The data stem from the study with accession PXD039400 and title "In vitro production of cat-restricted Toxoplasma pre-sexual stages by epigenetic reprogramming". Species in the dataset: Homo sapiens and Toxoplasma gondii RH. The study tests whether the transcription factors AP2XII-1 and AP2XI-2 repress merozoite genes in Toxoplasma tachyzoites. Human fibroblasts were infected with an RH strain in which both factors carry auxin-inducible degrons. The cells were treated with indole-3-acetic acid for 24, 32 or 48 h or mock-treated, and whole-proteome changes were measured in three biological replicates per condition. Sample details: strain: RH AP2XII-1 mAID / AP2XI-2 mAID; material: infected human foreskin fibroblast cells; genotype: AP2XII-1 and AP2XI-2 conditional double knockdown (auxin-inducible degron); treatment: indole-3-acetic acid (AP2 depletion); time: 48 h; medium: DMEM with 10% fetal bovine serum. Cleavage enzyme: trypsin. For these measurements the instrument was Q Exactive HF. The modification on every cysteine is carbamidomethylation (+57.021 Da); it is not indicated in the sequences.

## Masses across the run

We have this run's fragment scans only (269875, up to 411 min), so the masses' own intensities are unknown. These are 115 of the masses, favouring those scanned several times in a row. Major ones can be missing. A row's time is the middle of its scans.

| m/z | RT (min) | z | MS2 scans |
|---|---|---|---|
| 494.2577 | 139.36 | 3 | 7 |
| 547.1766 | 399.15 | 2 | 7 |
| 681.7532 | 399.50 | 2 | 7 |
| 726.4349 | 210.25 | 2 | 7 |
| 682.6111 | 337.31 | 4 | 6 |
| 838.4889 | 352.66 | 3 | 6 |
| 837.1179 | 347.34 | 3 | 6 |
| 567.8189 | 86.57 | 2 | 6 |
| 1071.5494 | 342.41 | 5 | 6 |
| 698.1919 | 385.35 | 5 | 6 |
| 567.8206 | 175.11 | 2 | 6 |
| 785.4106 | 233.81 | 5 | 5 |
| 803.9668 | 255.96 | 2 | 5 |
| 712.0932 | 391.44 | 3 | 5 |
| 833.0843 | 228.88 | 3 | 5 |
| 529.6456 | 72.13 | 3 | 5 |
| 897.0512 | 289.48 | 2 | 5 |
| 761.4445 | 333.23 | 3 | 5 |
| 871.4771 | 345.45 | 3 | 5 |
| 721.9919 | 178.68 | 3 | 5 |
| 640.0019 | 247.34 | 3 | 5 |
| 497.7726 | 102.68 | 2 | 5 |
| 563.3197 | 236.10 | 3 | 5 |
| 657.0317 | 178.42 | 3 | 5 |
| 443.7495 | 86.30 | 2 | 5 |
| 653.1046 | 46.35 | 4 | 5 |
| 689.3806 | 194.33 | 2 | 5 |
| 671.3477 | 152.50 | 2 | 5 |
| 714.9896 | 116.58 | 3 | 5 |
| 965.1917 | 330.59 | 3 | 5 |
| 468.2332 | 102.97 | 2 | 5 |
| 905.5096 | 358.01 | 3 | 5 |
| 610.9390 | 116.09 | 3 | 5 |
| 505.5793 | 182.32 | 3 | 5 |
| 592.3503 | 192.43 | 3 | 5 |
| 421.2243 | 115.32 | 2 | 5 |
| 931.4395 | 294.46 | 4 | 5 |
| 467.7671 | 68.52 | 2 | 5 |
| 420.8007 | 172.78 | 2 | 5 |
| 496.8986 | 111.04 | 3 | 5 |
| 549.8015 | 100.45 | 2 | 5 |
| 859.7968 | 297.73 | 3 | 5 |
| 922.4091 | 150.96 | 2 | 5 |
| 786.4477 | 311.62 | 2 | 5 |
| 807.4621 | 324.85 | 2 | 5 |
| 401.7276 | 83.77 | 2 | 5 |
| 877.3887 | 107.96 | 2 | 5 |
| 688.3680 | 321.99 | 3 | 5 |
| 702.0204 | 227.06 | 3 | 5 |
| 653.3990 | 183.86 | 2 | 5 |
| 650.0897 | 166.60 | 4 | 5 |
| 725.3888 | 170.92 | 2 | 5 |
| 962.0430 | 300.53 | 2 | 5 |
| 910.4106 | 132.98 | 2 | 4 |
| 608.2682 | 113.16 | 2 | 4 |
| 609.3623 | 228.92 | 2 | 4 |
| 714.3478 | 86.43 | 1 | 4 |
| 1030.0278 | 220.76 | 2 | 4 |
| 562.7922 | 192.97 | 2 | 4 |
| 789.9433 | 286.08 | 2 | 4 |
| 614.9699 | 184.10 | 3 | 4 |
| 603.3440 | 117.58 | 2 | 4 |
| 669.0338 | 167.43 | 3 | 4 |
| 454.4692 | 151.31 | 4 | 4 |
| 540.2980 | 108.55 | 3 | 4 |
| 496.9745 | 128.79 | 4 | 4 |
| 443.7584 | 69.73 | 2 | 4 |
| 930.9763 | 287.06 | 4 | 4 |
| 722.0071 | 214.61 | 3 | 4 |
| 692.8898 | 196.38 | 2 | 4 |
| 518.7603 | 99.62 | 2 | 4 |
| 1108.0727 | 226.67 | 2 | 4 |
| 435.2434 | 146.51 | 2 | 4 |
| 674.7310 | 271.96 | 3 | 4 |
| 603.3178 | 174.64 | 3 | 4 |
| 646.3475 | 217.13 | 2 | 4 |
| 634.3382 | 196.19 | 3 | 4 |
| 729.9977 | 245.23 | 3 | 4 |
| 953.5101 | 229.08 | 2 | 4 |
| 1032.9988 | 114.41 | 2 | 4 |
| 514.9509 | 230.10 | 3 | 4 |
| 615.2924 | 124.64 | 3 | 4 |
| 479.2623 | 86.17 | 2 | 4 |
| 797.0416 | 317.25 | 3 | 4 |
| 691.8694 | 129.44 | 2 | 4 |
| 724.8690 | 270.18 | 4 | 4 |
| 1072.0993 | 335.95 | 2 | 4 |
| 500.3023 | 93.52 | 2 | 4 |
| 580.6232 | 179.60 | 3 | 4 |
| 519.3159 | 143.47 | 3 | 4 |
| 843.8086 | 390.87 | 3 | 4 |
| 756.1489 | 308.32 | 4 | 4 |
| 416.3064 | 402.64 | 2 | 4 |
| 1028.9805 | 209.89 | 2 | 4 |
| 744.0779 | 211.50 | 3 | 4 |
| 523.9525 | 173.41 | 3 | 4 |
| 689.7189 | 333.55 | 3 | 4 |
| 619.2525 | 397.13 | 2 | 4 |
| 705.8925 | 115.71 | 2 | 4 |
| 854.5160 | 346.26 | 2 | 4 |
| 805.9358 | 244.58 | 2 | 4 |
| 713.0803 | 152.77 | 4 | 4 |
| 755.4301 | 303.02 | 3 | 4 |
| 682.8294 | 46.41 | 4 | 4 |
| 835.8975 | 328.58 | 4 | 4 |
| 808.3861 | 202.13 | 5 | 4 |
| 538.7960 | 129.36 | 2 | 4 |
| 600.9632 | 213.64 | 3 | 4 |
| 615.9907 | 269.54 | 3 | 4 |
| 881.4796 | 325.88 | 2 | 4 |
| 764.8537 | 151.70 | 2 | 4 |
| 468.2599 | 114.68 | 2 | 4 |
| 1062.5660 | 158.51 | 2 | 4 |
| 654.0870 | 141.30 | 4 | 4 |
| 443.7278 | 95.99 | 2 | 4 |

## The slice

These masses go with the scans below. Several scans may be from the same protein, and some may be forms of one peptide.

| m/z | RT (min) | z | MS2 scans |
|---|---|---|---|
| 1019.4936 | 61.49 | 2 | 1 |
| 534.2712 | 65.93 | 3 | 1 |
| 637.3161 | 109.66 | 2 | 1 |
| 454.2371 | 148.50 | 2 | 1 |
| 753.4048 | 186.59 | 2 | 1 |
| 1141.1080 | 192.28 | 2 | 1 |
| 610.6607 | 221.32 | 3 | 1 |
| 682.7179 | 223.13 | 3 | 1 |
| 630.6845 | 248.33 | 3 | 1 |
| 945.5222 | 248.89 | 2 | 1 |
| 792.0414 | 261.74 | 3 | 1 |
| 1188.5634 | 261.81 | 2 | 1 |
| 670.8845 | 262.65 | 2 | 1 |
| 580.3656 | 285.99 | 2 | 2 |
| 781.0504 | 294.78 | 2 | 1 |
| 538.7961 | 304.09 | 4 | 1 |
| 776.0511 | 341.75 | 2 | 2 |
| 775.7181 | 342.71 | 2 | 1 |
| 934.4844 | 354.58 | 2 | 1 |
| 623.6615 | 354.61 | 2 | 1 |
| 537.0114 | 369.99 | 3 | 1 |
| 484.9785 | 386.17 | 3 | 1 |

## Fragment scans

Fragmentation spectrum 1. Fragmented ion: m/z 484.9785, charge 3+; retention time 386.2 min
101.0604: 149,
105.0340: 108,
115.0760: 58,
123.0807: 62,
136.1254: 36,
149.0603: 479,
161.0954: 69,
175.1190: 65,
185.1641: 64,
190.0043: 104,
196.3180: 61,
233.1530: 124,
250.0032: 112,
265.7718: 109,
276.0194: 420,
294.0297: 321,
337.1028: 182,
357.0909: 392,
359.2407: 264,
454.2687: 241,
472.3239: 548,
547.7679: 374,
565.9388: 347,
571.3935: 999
Candidate sequences:
* SPSLSALLLVLLAR (confidence 90%)
Source protein: Bacterial alpha-2-macroglobulin MG10 domain-containing protein (BN1205_038390, B9QNR2, Toxoplasma gondii)
What each peak is:
y1 175.1190
y3 359.2407
y4 472.3239
y5 571.3935

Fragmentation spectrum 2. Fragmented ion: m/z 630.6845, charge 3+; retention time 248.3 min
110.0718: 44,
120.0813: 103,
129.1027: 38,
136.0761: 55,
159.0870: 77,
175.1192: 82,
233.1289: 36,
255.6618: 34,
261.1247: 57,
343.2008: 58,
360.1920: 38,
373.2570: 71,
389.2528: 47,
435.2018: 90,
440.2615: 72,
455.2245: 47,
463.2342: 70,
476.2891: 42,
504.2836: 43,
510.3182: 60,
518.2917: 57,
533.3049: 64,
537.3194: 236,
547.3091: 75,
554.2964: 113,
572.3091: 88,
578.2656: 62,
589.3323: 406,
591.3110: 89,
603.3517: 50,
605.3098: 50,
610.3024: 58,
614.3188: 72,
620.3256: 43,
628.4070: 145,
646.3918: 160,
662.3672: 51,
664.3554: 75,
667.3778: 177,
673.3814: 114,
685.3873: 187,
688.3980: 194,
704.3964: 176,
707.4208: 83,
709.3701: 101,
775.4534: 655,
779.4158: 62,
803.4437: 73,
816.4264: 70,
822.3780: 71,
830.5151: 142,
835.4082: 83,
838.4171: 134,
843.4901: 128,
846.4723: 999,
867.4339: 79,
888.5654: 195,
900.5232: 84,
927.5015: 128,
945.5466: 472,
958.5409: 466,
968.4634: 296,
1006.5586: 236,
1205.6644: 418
Candidate sequences:
* QASSVVLPYVASVAETIR (confidence 99%)
Source protein: Bacterial alpha-2-macroglobulin MG10 domain-containing protein (BN1205_038390, B9QNR2, Toxoplasma gondii)
What each peak is:
y1 175.1192
y3 389.2528
y4 518.2917
y5 589.3323
y6 688.3980
y8 846.4723
y9 945.5466
y11 1205.6644
b6 572.3091
b7 685.3873
b5-H2O 455.2245
b6-H2O 554.2964
b7-H2O 667.3778
b9-H2O 927.5015
PYV internal 360.1920
Imm-Y 136.0761

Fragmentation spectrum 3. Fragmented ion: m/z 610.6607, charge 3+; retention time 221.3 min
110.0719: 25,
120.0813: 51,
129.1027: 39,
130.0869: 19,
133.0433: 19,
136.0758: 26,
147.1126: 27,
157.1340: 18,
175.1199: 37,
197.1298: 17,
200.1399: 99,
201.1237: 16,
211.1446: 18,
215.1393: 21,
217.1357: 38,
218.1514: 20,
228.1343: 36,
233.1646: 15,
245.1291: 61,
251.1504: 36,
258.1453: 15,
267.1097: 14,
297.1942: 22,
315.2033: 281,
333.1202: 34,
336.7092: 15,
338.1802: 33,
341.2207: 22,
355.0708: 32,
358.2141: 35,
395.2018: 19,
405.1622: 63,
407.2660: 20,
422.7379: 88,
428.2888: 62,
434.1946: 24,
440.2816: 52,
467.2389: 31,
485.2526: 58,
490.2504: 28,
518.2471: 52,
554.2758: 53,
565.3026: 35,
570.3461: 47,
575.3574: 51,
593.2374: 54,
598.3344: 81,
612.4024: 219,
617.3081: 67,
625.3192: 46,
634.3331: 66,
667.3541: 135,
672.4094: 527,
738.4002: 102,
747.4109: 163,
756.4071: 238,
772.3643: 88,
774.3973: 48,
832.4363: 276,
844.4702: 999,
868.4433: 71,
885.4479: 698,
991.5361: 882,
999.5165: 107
Candidate sequences:
* IHSFLSAEICPFLPAK (confidence 99%)
Source protein: Bacterial alpha-2-macroglobulin MG10 domain-containing protein (BN1205_038390, B9QNR2, Toxoplasma gondii)
What each peak is:
y1 147.1126
y2 218.1514
y3 315.2033
y4 428.2888
y5 575.3574
y6 672.4094
y6²⁺ 336.7092
y7 832.4363
b2 251.1504
b3 338.1802
b4 485.2526
b5 598.3344
b7 756.4071
b8 885.4479
y1-H2O 129.1027
y1-NH3 130.0869
y2-H2O 200.1399
y2-NH3 201.1237
y3-H2O 297.1942
b4-H2O 467.2389
b6-H2O 667.3541
b7-H2O 738.4002
LP internal 211.1446
PF-CO internal 217.1357
PF internal 245.1291
PFL internal 358.2141
CPF internal 405.1622
ICPF internal 518.2471
Imm-H 110.0719
Imm-F 120.0813
Imm-C(cam) 133.0433

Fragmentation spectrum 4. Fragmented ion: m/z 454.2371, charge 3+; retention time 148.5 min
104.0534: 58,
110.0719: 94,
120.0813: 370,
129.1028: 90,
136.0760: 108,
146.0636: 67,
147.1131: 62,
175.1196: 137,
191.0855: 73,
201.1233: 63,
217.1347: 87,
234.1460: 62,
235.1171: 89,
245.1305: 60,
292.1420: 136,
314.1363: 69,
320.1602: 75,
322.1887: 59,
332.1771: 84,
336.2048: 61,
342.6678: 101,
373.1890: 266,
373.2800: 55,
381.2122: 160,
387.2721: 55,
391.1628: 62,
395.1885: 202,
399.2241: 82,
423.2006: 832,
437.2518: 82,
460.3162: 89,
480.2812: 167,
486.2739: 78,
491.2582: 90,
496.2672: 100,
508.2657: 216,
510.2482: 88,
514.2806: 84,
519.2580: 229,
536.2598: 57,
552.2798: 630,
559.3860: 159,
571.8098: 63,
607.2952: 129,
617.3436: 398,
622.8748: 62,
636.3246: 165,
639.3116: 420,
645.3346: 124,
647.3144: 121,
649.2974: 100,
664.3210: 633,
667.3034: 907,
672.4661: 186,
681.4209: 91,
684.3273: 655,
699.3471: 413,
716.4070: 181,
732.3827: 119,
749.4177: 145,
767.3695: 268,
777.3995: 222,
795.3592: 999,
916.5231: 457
Candidate sequences:
* MSPESIVHVFSK (confidence 99%)
Source protein: Bacterial alpha-2-macroglobulin MG10 domain-containing protein (BN1205_038390, B9QNR2, Toxoplasma gondii)
What each peak is:
y1 147.1131
y2 234.1460
y3 381.2122
y4 480.2812
y5 617.3436
y6 716.4070
y8 916.5231
y10²⁺ 571.8098
y1-H2O 129.1028
y9-H2O²⁺ 514.2806
a2 191.0855
Imm-M 104.0534
Imm-H 110.0719
Imm-F 120.0813

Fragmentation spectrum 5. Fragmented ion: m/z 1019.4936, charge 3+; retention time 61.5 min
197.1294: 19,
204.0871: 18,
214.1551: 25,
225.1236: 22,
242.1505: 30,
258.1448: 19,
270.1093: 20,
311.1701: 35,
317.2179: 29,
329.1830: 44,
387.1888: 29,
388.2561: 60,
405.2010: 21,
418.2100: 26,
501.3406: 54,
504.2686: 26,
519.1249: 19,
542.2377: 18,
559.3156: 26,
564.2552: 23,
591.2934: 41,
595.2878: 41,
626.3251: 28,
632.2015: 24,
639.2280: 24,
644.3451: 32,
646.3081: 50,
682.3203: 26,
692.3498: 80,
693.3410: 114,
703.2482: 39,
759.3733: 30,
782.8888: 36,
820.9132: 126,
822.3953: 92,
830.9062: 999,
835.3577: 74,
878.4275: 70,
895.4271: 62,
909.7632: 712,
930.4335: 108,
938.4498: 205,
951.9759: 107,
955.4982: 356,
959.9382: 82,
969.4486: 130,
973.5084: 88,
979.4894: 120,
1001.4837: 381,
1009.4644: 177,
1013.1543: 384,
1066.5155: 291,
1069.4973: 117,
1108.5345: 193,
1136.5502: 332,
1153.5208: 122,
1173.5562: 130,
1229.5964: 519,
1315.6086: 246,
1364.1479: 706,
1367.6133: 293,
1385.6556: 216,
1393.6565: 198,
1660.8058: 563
Candidate sequences:
* QLSPGDGGAGGQQLEPPREDSTSVTSVEEK picked at isotope +1 (confidence 90%)
Source protein: Bacterial alpha-2-macroglobulin MG10 domain-containing protein (BN1205_038390, B9QNR2, Toxoplasma gondii)
What each peak is:
y3 405.2010
y4 504.2686
y5 591.2934
y6 692.3498
y9 979.4894
y10 1066.5155
y15 1660.8058
y15²⁺ 830.9062
y16²⁺ 895.4271
y17²⁺ 951.9759
y20²⁺ 1108.5345
y24²⁺ 1229.5964
y26²⁺ 1315.6086
y27²⁺ 1364.1479
y27³⁺ 909.7632
b2 242.1505
b3 329.1830
b13 1153.5208
y2-H2O 258.1448
y3-H2O 387.1888
y15-NH3²⁺ 822.3953
b2-NH3 225.1236
b3-H2O 311.1701
b24-H2O²⁺ 1173.5562
a2 214.1551
parent-H2O³⁺ 1013.1543
PGD internal 270.1093
PPRED internal 595.2878
PPREDS internal 682.3203

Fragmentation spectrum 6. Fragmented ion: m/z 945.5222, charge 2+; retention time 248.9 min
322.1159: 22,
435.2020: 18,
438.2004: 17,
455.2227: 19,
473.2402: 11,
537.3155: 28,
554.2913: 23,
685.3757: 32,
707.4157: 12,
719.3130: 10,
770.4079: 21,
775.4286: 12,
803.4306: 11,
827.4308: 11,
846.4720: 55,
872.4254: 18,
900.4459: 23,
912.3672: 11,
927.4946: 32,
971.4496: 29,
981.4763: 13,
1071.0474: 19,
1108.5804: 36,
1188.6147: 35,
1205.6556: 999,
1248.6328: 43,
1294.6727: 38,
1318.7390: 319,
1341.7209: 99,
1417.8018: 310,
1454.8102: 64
Same neutral mass as scan 2, in a different charge state. Recurring here: that scan's b7, y8 and y11.
Candidate sequences:
* QASSVVLPYVASVAETIR (confidence 90%)
Source protein: Bacterial alpha-2-macroglobulin MG10 domain-containing protein (BN1205_038390, B9QNR2, Toxoplasma gondii)
What each peak is:
y7 775.4286
y8 846.4720
y10 1108.5804
y11 1205.6556
y12 1318.7390
y13 1417.8018
b5 473.2402
b7 685.3757
y11-NH3 1188.6147
b5-H2O 455.2227
b6-H2O 554.2913
b9-H2O 927.4946

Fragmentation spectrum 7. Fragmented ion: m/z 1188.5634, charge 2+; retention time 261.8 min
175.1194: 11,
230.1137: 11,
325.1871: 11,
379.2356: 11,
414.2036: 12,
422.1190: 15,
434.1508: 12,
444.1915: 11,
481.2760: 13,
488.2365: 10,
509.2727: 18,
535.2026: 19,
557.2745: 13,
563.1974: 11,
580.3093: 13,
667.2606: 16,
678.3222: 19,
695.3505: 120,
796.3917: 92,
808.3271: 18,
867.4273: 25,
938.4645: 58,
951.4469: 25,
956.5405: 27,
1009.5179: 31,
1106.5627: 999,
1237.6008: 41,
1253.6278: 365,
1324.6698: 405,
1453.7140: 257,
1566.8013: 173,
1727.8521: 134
Candidate sequences:
* ILCTCCLEAFPAAATPFFER picked at isotope +2 (confidence 99%)
Source protein: Bacterial alpha-2-macroglobulin MG10 domain-containing protein (BN1205_038390, B9QNR2, Toxoplasma gondii)
What each peak is:
y1 175.1194
y5 695.3505
y6 796.3917
y7 867.4273
y8 938.4645
y9 1009.5179
y10 1106.5627
y11 1253.6278
y12 1324.6698
y13 1453.7140
y14 1566.8013
b6 808.3271
y5-NH3 678.3222
CTC internal 422.1190
CCL internal 434.1508
PAAATP internal 509.2727
LCTC internal 535.2026
CCLE internal 563.1974

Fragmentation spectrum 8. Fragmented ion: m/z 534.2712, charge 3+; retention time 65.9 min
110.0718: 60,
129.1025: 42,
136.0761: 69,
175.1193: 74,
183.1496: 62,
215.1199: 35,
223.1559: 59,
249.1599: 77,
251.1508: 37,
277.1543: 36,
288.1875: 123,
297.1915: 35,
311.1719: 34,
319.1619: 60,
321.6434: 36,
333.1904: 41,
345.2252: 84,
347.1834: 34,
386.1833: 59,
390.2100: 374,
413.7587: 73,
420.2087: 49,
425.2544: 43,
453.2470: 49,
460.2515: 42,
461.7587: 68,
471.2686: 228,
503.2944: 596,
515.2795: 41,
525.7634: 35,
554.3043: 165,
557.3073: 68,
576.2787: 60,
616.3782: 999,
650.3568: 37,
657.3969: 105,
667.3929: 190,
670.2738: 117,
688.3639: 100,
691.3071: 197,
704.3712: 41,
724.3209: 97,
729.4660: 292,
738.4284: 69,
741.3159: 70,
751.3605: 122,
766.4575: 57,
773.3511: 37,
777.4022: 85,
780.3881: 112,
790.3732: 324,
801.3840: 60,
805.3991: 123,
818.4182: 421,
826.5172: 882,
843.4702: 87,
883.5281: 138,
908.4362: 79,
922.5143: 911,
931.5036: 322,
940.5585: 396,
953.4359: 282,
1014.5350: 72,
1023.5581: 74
Candidate sequences:
* PSTEYTPSALHELR (confidence 70%)
* another sequence or form (confidence 30%)
Source protein: Bacterial alpha-2-macroglobulin MG10 domain-containing protein (BN1205_038390, B9QNR2, Toxoplasma gondii), if the peptide is right
What each peak is:
y1 175.1193
y4 554.3043
y5 667.3929
y6 738.4284
y8 922.5143
y8²⁺ 461.7587
y9 1023.5581
y5-NH3 650.3568
y8-NH3²⁺ 453.2470
Imm-H 110.0718
Imm-Y 136.0761

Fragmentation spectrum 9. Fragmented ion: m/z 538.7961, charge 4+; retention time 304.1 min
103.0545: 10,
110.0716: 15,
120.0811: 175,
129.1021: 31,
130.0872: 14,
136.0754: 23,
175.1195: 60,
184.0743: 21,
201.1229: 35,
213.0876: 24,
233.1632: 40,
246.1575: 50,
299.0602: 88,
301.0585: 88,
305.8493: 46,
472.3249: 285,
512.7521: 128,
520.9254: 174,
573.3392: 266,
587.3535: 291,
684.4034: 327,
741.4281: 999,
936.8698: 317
Candidate sequences:
* KREDFTGFLAFVGPDLLAR (confidence 90%)
Source protein: Bacterial alpha-2-macroglobulin MG10 domain-containing protein (BN1205_038390, B9QNR2, Toxoplasma gondii)
What each peak is:
y1 175.1195
y2 246.1575
y4 472.3249
y5 587.3535
y6 684.4034
y7 741.4281
PD internal 213.0876
Imm-F 120.0811

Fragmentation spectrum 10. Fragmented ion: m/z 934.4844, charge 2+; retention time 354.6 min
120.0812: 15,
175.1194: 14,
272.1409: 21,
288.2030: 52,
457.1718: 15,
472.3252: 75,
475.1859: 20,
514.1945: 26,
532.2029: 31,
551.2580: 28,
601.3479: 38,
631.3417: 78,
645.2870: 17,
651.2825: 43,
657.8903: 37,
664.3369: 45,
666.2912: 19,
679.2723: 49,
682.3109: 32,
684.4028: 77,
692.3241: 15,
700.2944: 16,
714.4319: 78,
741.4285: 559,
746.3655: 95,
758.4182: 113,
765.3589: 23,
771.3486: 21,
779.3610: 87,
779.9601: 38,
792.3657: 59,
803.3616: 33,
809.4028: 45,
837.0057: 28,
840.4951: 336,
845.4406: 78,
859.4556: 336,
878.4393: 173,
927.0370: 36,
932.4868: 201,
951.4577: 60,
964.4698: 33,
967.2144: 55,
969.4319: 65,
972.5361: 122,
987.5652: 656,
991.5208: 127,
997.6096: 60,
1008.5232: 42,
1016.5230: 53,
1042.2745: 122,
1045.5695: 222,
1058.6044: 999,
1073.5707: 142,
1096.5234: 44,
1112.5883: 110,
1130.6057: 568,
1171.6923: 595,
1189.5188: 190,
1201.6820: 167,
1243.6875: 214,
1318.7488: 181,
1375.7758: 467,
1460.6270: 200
Compared with scan 9, the neutral mass is about 284.20 Da lighter. Recurring here: that scan's y1, y4, y6 and y7.
Candidate sequences:
* EDFTGFLAFVGPDLLAR (confidence 98%)
Source protein: Bacterial alpha-2-macroglobulin MG10 domain-containing protein (BN1205_038390, B9QNR2, Toxoplasma gondii)
What each peak is:
y1 175.1194
y4 472.3252
y6 684.4028
y7 741.4285
y8 840.4951
y9 987.5652
y10 1058.6044
y11 1171.6923
y12 1318.7488
y13 1375.7758
b4-H2O 475.1859
b5-H2O 532.2029
b6-H2O 679.2723
b7-H2O 792.3657
Imm-F 120.0812

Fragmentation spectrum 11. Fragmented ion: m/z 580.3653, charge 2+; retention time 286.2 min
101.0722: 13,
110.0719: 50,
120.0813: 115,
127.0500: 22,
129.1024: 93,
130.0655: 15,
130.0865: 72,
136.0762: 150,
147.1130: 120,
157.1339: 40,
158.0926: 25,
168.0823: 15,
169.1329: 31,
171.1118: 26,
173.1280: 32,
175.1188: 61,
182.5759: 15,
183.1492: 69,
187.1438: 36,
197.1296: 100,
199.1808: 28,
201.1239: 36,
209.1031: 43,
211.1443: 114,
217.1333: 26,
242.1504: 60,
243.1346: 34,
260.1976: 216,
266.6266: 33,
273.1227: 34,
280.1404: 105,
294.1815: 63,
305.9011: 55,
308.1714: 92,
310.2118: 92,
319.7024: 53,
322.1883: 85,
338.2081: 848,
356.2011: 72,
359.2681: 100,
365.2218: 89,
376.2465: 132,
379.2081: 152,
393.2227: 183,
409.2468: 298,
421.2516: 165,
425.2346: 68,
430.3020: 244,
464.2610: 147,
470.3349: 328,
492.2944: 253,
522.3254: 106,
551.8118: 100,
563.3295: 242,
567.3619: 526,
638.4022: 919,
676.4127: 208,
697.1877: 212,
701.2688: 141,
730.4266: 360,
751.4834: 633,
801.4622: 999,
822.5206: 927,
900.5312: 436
Candidate sequences:
* [Gln->pyro-Glu]-QLLALAHAVLK (confidence 99%)
Source protein: Bacterial alpha-2-macroglobulin MG10 domain-containing protein (BN1205_038390, B9QNR2, Toxoplasma gondii)
What each peak is:
y1 147.1130
y2 260.1976
y3 359.2681
y4 430.3020
y5 567.3619
y6 638.4022
y6²⁺ 319.7024
y7 751.4834
y7²⁺ 376.2465
y8 822.5206
b3 338.2081
b4 409.2468
b5 522.3254
b7 730.4266
b8 801.4622
b9 900.5312
y1-H2O 129.1024
y1-NH3 130.0865
a2 197.1296
a3 310.2118
AV internal 171.1118
AH internal 209.1031
AHA internal 280.1404
HAV internal 308.1714
LAH internal 322.1883
AHAV internal 379.2081
ALAH internal 393.2227
Imm-Q 101.0722
Imm-H 110.0719

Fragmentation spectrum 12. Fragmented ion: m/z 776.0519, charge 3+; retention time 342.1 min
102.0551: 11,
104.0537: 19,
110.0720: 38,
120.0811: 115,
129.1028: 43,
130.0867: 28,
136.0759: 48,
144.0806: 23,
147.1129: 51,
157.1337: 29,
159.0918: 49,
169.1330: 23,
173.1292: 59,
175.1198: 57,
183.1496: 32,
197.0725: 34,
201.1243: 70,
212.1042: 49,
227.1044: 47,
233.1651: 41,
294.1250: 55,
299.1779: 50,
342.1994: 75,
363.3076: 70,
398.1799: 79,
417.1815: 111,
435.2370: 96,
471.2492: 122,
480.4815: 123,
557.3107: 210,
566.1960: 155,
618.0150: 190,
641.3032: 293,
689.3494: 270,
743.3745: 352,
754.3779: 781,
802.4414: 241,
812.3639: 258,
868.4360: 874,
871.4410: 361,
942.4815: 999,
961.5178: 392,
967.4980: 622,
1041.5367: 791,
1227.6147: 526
Candidate sequences:
* NPWEDLLVMDAVAQWHTATK picked at isotope +1 (confidence 99%)
Source protein: Bacterial alpha-2-macroglobulin MG10 domain-containing protein (BN1205_038390, B9QNR2, Toxoplasma gondii)
What each peak is:
y1 147.1129
y5 557.3107
y6 743.3745
y7 871.4410
y8 942.4815
y9 1041.5367
y11 1227.6147
b2 212.1042
b3 398.1799
b7 868.4360
b8 967.4980
y1-H2O 129.1028
y1-NH3 130.0867
VMDA internal 417.1815
EDLL internal 471.2492
PWEDLL internal 754.3779
Imm-E 102.0551
Imm-M 104.0537
Imm-H 110.0720
Imm-W 159.0918

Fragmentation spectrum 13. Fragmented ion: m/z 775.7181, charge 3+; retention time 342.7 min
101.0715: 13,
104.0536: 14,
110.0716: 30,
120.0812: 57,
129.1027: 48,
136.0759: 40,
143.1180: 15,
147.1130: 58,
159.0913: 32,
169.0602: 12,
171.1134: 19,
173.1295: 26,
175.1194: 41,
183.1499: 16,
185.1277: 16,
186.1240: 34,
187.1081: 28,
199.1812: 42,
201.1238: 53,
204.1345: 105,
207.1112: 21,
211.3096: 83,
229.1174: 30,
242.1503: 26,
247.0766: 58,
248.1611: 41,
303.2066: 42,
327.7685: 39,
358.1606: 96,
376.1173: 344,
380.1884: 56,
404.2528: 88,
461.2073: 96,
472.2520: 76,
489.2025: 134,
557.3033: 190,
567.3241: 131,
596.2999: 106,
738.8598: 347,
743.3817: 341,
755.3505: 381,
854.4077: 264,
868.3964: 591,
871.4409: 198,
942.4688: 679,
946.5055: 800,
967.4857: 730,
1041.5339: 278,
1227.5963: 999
Candidate sequences:
* NPWEDLLVMDAVAQWHTATK (confidence 99%)
Source protein: Bacterial alpha-2-macroglobulin MG10 domain-containing protein (BN1205_038390, B9QNR2, Toxoplasma gondii)
What each peak is:
y1 147.1130
y2 248.1611
y5 557.3033
y6 743.3817
y7 871.4409
y8 942.4688
y9 1041.5339
y11 1227.5963
b6 755.3505
b8 967.4857
y1-H2O 129.1027
y7-NH3 854.4077
AV-CO internal 143.1180
AV internal 171.1134
DL-CO internal 201.1238
DL internal 229.1174
AVA internal 242.1503
MD internal 247.0766
EDL internal 358.1606
Imm-Q 101.0715
Imm-M 104.0536
Imm-H 110.0716
Imm-W 159.0913

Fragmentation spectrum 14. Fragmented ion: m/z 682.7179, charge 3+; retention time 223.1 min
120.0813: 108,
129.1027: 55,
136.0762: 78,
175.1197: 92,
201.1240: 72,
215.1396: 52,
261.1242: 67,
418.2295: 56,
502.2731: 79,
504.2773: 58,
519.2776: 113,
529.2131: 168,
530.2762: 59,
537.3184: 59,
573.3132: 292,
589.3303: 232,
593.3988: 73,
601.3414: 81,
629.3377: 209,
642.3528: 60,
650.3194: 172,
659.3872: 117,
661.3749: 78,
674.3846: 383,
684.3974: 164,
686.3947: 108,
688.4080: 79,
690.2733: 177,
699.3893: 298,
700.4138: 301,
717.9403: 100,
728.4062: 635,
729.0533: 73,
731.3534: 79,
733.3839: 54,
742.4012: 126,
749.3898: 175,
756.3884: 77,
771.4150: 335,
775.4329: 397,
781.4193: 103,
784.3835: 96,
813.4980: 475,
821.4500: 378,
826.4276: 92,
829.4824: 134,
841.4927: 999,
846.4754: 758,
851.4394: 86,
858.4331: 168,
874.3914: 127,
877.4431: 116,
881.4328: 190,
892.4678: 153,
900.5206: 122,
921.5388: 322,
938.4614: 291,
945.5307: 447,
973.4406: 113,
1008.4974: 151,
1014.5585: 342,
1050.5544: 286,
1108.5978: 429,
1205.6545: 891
Compared with scan 2, this peptide measures about 156.10 Da heavier. Recurring here: scan 2's y1, y5, y6, y8, y9 and y11. Shifted by that mass: that scan's b6 to 728.4062 (b7 here), b7 to 841.4927 (b8 here).
Candidate sequences:
* RQASSVVLPYVASVAETIR (confidence 99%)
Source protein: Bacterial alpha-2-macroglobulin MG10 domain-containing protein (BN1205_038390, B9QNR2, Toxoplasma gondii)
What each peak is:
y1 175.1197
y5 589.3303
y6 688.4080
y7 775.4329
y8 846.4754
y9 945.5307
y10 1108.5978
y11 1205.6545
b5 530.2762
b6 629.3377
b7 728.4062
b8 841.4927
a5 502.2731
a6 601.3414
a7 700.4138
a8 813.4980
TI internal 215.1396
PY internal 261.1242
Imm-Y 136.0762

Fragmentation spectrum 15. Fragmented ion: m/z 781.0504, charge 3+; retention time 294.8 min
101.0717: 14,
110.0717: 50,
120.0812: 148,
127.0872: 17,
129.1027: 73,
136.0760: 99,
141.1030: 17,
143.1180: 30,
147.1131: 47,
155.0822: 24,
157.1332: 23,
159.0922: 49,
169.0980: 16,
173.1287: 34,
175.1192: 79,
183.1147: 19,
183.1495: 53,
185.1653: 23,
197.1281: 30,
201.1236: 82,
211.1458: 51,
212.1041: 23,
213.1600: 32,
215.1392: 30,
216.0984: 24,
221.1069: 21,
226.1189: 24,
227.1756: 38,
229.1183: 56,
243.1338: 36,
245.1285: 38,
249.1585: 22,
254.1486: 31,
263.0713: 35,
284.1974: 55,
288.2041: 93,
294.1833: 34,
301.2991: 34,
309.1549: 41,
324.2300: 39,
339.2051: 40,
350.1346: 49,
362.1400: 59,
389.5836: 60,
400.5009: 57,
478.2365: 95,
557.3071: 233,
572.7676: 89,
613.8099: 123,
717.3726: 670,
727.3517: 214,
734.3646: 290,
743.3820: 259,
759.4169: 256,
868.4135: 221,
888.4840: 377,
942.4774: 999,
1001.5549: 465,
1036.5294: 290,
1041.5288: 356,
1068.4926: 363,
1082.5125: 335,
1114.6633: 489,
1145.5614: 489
Against scan 13, this peptide measures about 16.00 Da heavier. Shared peaks include scan 13's y1, y5, y6, y8 and y9.
Candidate sequences:
* NPWEDLLVM[Oxidation]DAVAQWHTATK (confidence 90%)
Source protein: Bacterial alpha-2-macroglobulin MG10 domain-containing protein (BN1205_038390, B9QNR2, Toxoplasma gondii)
What each peak is:
y1 147.1131
y5 557.3071
y6 743.3820
y8 942.4774
y9 1041.5288
b2 212.1041
b7 868.4135
y1-H2O 129.1027
VM[Oxidation]D internal 362.1400
Imm-Q 101.0717
Imm-H 110.0717
Imm-W 159.0922

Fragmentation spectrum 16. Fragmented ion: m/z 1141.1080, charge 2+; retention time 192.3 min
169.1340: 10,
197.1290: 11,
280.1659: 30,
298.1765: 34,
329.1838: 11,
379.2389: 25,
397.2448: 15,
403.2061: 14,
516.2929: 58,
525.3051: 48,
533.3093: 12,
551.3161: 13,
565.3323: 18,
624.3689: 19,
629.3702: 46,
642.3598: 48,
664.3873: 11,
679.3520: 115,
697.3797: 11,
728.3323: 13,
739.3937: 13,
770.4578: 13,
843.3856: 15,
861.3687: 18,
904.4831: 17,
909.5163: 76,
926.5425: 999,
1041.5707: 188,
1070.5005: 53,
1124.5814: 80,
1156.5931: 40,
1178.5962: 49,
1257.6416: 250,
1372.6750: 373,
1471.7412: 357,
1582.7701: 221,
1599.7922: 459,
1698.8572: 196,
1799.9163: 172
Candidate sequences:
* TALPVTVQVDTDDPSLILNNR (confidence 99%)
Source protein: Bacterial alpha-2-macroglobulin MG10 domain-containing protein (BN1205_038390, B9QNR2, Toxoplasma gondii)
What each peak is:
y3 403.2061
y4 516.2929
y5 629.3702
y8 926.5425
y9 1041.5707
y10 1156.5931
y11 1257.6416
y12 1372.6750
y13 1471.7412
y14 1599.7922
y15 1698.8572
y16 1799.9163
y8-NH3 909.5163
y14-NH3 1582.7701
b6-H2O 565.3323
PV-CO internal 169.1340
PV internal 197.1290
PVT-H2O internal 280.1659
PVT internal 298.1765
TVQ internal 329.1838
PVTV internal 397.2448
PVTVQ internal 525.3051
PVTVQV internal 624.3689

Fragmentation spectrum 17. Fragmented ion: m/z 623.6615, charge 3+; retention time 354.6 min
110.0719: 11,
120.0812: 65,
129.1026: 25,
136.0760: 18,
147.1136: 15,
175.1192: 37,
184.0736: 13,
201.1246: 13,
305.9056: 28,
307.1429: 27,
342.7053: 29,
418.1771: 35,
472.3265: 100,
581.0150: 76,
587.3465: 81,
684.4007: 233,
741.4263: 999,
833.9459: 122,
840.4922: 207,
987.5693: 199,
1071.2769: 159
Candidate sequences:
* EDFTGFLAFVGPDLLAR picked at isotope +1 (confidence 90%)
Source protein: Bacterial alpha-2-macroglobulin MG10 domain-containing protein (BN1205_038390, B9QNR2, Toxoplasma gondii)
What each peak is:
y1 175.1192
y4 472.3265
y5 587.3465
y6 684.4007
y6²⁺ 342.7053
y7 741.4263
y8 840.4922
y9 987.5693
Imm-F 120.0812

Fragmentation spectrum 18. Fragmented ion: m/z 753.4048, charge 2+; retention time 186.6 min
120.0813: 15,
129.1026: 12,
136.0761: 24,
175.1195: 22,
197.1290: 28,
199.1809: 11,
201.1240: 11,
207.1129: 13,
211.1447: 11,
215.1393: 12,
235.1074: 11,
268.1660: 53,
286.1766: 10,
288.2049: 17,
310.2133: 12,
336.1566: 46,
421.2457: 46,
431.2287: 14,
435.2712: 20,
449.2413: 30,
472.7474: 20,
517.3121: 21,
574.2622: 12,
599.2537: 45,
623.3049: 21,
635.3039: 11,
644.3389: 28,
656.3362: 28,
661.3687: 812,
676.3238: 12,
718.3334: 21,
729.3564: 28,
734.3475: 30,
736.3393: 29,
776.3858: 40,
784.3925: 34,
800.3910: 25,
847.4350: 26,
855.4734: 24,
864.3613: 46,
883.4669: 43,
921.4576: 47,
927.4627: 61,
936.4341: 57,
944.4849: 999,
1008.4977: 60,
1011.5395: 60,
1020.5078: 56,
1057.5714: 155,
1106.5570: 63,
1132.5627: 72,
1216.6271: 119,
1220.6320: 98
Candidate sequences:
* LTAYLPADPEIFR (confidence 99%)
Source protein: Bacterial alpha-2-macroglobulin MG10 domain-containing protein (BN1205_038390, B9QNR2, Toxoplasma gondii)
What each peak is:
y1 175.1195
y3 435.2712
y5 661.3687
y7 847.4350
y8 944.4849
y8²⁺ 472.7474
y9 1057.5714
y10 1220.6320
b2 215.1393
b3 286.1766
b4 449.2413
y5-NH3 644.3389
y8-NH3 927.4627
b2-H2O 197.1290
b3-H2O 268.1660
b4-H2O 431.2287
a4 421.2457
AY-CO internal 207.1129
LP internal 211.1447
AY internal 235.1074
TAY internal 336.1566
PADPEI internal 623.3049
Imm-F 120.0813
Imm-Y 136.0761

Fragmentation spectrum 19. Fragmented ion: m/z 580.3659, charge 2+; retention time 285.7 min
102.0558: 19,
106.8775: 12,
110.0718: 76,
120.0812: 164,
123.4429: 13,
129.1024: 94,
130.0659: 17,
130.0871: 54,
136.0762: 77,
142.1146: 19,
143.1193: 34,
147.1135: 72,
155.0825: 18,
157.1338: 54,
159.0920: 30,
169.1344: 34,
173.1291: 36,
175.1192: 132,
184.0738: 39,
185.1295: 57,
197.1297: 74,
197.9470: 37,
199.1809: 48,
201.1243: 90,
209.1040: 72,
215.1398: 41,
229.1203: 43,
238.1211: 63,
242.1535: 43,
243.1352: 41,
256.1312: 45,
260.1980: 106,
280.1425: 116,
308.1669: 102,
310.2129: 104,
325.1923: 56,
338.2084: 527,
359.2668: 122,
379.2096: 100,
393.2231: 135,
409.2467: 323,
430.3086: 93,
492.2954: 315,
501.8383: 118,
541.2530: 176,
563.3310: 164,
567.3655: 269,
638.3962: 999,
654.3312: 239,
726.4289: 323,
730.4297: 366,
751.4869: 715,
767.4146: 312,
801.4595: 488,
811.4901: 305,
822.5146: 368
Same precursor as scan 11. The peaks in common include scan 11's y1, y2, y3, y4, y5, y6, y7 and y8.
Candidate sequences:
* [Gln->pyro-Glu]-QLLALAHAVLK (confidence 99%)
Source protein: Bacterial alpha-2-macroglobulin MG10 domain-containing protein (BN1205_038390, B9QNR2, Toxoplasma gondii)
What each peak is:
y1 147.1135
y2 260.1980
y3 359.2668
y4 430.3086
y5 567.3655
y6 638.3962
y7 751.4869
y8 822.5146
b3 338.2084
b4 409.2467
b7 730.4297
b8 801.4595
y1-H2O 129.1024
y1-NH3 130.0871
a2 197.1297
a3 310.2129
LA-CO internal 157.1338
LA internal 185.1295
AH internal 209.1040
AHA internal 280.1425
AHAV internal 379.2096
ALAH internal 393.2231
Imm-H 110.0718

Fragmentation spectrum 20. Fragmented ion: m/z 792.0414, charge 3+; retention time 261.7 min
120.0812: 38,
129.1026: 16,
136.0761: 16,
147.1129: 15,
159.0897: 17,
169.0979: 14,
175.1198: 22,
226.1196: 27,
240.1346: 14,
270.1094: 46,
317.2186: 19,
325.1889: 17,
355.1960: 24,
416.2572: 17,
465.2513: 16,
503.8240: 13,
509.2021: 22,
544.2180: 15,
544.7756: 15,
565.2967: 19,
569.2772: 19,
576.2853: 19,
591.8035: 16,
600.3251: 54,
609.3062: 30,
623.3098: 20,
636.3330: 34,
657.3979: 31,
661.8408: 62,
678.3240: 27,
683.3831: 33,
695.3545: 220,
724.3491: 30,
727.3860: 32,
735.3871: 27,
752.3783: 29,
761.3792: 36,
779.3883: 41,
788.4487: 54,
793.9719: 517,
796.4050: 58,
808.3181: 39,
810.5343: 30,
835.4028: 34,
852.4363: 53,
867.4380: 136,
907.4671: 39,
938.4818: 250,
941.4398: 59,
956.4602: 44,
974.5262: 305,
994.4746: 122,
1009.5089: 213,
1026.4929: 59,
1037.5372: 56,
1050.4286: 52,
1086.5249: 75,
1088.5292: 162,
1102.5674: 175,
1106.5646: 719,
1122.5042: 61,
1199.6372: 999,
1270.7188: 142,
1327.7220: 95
Candidate sequences:
* ILCTCCLEAFPAAATPFFER (confidence 99%)
Source protein: Bacterial alpha-2-macroglobulin MG10 domain-containing protein (BN1205_038390, B9QNR2, Toxoplasma gondii)
What each peak is:
y1 175.1198
y3²⁺ 226.1196
y5 695.3545
y6 796.4050
y7 867.4380
y8 938.4818
y9 1009.5089
y10 1106.5646
y17²⁺ 994.4746
b6 808.3181
b8 1050.4286
y5-NH3 678.3240
y10-H2O²⁺ 544.7756
y19-NH3²⁺ 1122.5042
PAA internal 240.1346
Imm-F 120.0812

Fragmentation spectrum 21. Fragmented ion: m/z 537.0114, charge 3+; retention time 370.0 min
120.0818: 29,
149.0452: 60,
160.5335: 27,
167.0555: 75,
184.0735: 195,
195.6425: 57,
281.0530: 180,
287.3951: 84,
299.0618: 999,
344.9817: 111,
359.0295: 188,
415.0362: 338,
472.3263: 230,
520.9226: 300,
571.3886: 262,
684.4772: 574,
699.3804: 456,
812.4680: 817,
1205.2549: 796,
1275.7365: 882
Candidate sequences:
* RSPSLSALLLVLLAR (confidence 90%)
Source protein: Bacterial alpha-2-macroglobulin MG10 domain-containing protein (BN1205_038390, B9QNR2, Toxoplasma gondii)
What each peak is:
y4 472.3263
y5 571.3886
y6 684.4772
b7 699.3804
b8 812.4680

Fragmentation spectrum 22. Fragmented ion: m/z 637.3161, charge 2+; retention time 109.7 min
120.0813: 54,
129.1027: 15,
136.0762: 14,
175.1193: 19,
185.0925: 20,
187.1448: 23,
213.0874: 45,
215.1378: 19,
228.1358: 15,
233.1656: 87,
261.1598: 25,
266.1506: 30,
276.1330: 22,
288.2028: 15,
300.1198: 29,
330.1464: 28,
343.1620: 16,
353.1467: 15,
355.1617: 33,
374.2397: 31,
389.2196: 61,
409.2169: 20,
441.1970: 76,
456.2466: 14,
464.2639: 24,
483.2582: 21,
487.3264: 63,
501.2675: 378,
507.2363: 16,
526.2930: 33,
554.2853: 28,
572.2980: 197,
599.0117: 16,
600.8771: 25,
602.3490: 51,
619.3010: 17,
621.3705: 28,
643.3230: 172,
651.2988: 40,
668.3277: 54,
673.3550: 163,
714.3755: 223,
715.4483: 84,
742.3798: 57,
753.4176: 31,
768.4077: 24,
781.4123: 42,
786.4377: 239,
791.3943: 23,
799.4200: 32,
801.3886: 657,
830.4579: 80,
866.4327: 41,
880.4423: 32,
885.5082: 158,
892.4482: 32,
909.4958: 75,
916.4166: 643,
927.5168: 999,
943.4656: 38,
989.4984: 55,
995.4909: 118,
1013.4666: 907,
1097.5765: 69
Candidate sequences:
* FLPDSAAYFSR (confidence 99%)
Source protein: Bacterial alpha-2-macroglobulin MG10 domain-containing protein (BN1205_038390, B9QNR2, Toxoplasma gondii)
What each peak is:
y1 175.1193
y3 409.2169
y5 643.3230
y7 801.3886
y8 916.4166
y9 1013.4666
y9²⁺ 507.2363
b2 261.1598
a2 233.1656
PDS internal 300.1198
Imm-F 120.0813
Imm-Y 136.0762

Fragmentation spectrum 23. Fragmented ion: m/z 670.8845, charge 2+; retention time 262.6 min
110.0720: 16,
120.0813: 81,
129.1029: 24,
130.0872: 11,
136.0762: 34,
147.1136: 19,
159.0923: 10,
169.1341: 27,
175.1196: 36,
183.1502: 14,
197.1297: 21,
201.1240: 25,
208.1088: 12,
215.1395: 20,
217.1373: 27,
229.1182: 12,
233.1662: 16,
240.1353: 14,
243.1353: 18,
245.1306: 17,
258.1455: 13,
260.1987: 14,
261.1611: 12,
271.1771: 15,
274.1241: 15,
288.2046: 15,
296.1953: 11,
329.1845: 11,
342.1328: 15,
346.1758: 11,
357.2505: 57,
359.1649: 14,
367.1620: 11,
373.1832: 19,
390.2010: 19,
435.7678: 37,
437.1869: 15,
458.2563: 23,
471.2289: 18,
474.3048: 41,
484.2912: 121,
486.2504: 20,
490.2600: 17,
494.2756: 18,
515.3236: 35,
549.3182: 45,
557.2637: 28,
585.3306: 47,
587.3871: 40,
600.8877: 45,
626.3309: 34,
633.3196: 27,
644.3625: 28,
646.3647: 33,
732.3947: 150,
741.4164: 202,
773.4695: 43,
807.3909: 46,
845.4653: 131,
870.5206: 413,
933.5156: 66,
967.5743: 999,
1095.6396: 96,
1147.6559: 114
Candidate sequences:
* LMQPPWLSVLR picked at isotope +1 (confidence 99%)
Source protein: Bacterial alpha-2-macroglobulin MG10 domain-containing protein (BN1205_038390, B9QNR2, Toxoplasma gondii)
What each peak is:
y1 175.1196
y2 288.2046
y4 474.3048
y5 587.3871
y6 773.4695
y7 870.5206
y7²⁺ 435.7678
y8 967.5743
y8²⁺ 484.2912
y9 1095.6396
b2 245.1306
y2-NH3 271.1771
a2 217.1373
LS internal 201.1240
PPWL internal 494.2756
Imm-W 159.0923

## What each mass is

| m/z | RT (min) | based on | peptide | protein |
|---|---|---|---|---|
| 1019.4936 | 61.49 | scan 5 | QLSPGDGGAGGQQLEPPREDSTSVTSVEEK picked at isotope +1 | Bacterial alpha-2-macroglobulin MG10 domain-containing protein (B9QNR2) |
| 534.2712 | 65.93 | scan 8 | PSTEYTPSALHELR (uncertain) | Bacterial alpha-2-macroglobulin MG10 domain-containing protein (B9QNR2), if the peptide is right |
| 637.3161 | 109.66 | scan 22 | FLPDSAAYFSR | Bacterial alpha-2-macroglobulin MG10 domain-containing protein (B9QNR2) |
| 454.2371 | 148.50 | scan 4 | MSPESIVHVFSK | Bacterial alpha-2-macroglobulin MG10 domain-containing protein (B9QNR2) |
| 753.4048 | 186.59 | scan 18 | LTAYLPADPEIFR | Bacterial alpha-2-macroglobulin MG10 domain-containing protein (B9QNR2) |
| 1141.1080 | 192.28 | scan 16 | TALPVTVQVDTDDPSLILNNR | Bacterial alpha-2-macroglobulin MG10 domain-containing protein (B9QNR2) |
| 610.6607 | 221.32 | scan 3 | IHSFLSAEICPFLPAK | Bacterial alpha-2-macroglobulin MG10 domain-containing protein (B9QNR2) |
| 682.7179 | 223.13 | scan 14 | RQASSVVLPYVASVAETIR | Bacterial alpha-2-macroglobulin MG10 domain-containing protein (B9QNR2) |
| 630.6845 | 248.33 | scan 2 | QASSVVLPYVASVAETIR | Bacterial alpha-2-macroglobulin MG10 domain-containing protein (B9QNR2) |
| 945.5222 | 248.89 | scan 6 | QASSVVLPYVASVAETIR | Bacterial alpha-2-macroglobulin MG10 domain-containing protein (B9QNR2) |
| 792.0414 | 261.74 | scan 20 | ILCTCCLEAFPAAATPFFER | Bacterial alpha-2-macroglobulin MG10 domain-containing protein (B9QNR2) |
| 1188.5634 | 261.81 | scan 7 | ILCTCCLEAFPAAATPFFER picked at isotope +2 | Bacterial alpha-2-macroglobulin MG10 domain-containing protein (B9QNR2) |
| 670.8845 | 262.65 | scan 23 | LMQPPWLSVLR picked at isotope +1 | Bacterial alpha-2-macroglobulin MG10 domain-containing protein (B9QNR2) |
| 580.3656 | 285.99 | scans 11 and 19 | [Gln->pyro-Glu]-QLLALAHAVLK | Bacterial alpha-2-macroglobulin MG10 domain-containing protein (B9QNR2) |
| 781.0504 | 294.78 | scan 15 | NPWEDLLVM[Oxidation]DAVAQWHTATK | Bacterial alpha-2-macroglobulin MG10 domain-containing protein (B9QNR2) |
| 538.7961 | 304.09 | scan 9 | KREDFTGFLAFVGPDLLAR | Bacterial alpha-2-macroglobulin MG10 domain-containing protein (B9QNR2) |
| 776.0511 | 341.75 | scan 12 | NPWEDLLVMDAVAQWHTATK picked at isotope +1 | Bacterial alpha-2-macroglobulin MG10 domain-containing protein (B9QNR2) |
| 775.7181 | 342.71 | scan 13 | NPWEDLLVMDAVAQWHTATK | Bacterial alpha-2-macroglobulin MG10 domain-containing protein (B9QNR2) |
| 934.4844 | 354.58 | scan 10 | EDFTGFLAFVGPDLLAR | Bacterial alpha-2-macroglobulin MG10 domain-containing protein (B9QNR2) |
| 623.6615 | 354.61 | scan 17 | EDFTGFLAFVGPDLLAR picked at isotope +1 | Bacterial alpha-2-macroglobulin MG10 domain-containing protein (B9QNR2) |
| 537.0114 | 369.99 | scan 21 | RSPSLSALLLVLLAR | Bacterial alpha-2-macroglobulin MG10 domain-containing protein (B9QNR2) |
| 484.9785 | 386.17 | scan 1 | SPSLSALLLVLLAR | Bacterial alpha-2-macroglobulin MG10 domain-containing protein (B9QNR2) |

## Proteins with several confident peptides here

- Scans 1, 2, 3, 4, 5, 6, 7, 9, 10, 11, 12, 13, 14, 15, 16, 17, 18, 19, 20, 21, 22 and 23: 16 peptides of Bacterial alpha-2-macroglobulin MG10 domain-containing protein (BN1205_038390, B9QNR2, Toxoplasma gondii). These scans cover residues 2091-2111, 2159-2188, 2218-2233, 2256-2290, 2315-2327, 2363-2381, 2442-2460, 2529-2539, 2547-2557, 2610-2621, 2650-2669 and 2696-2706 of its 3029 residues. Scan 8 may belong here too.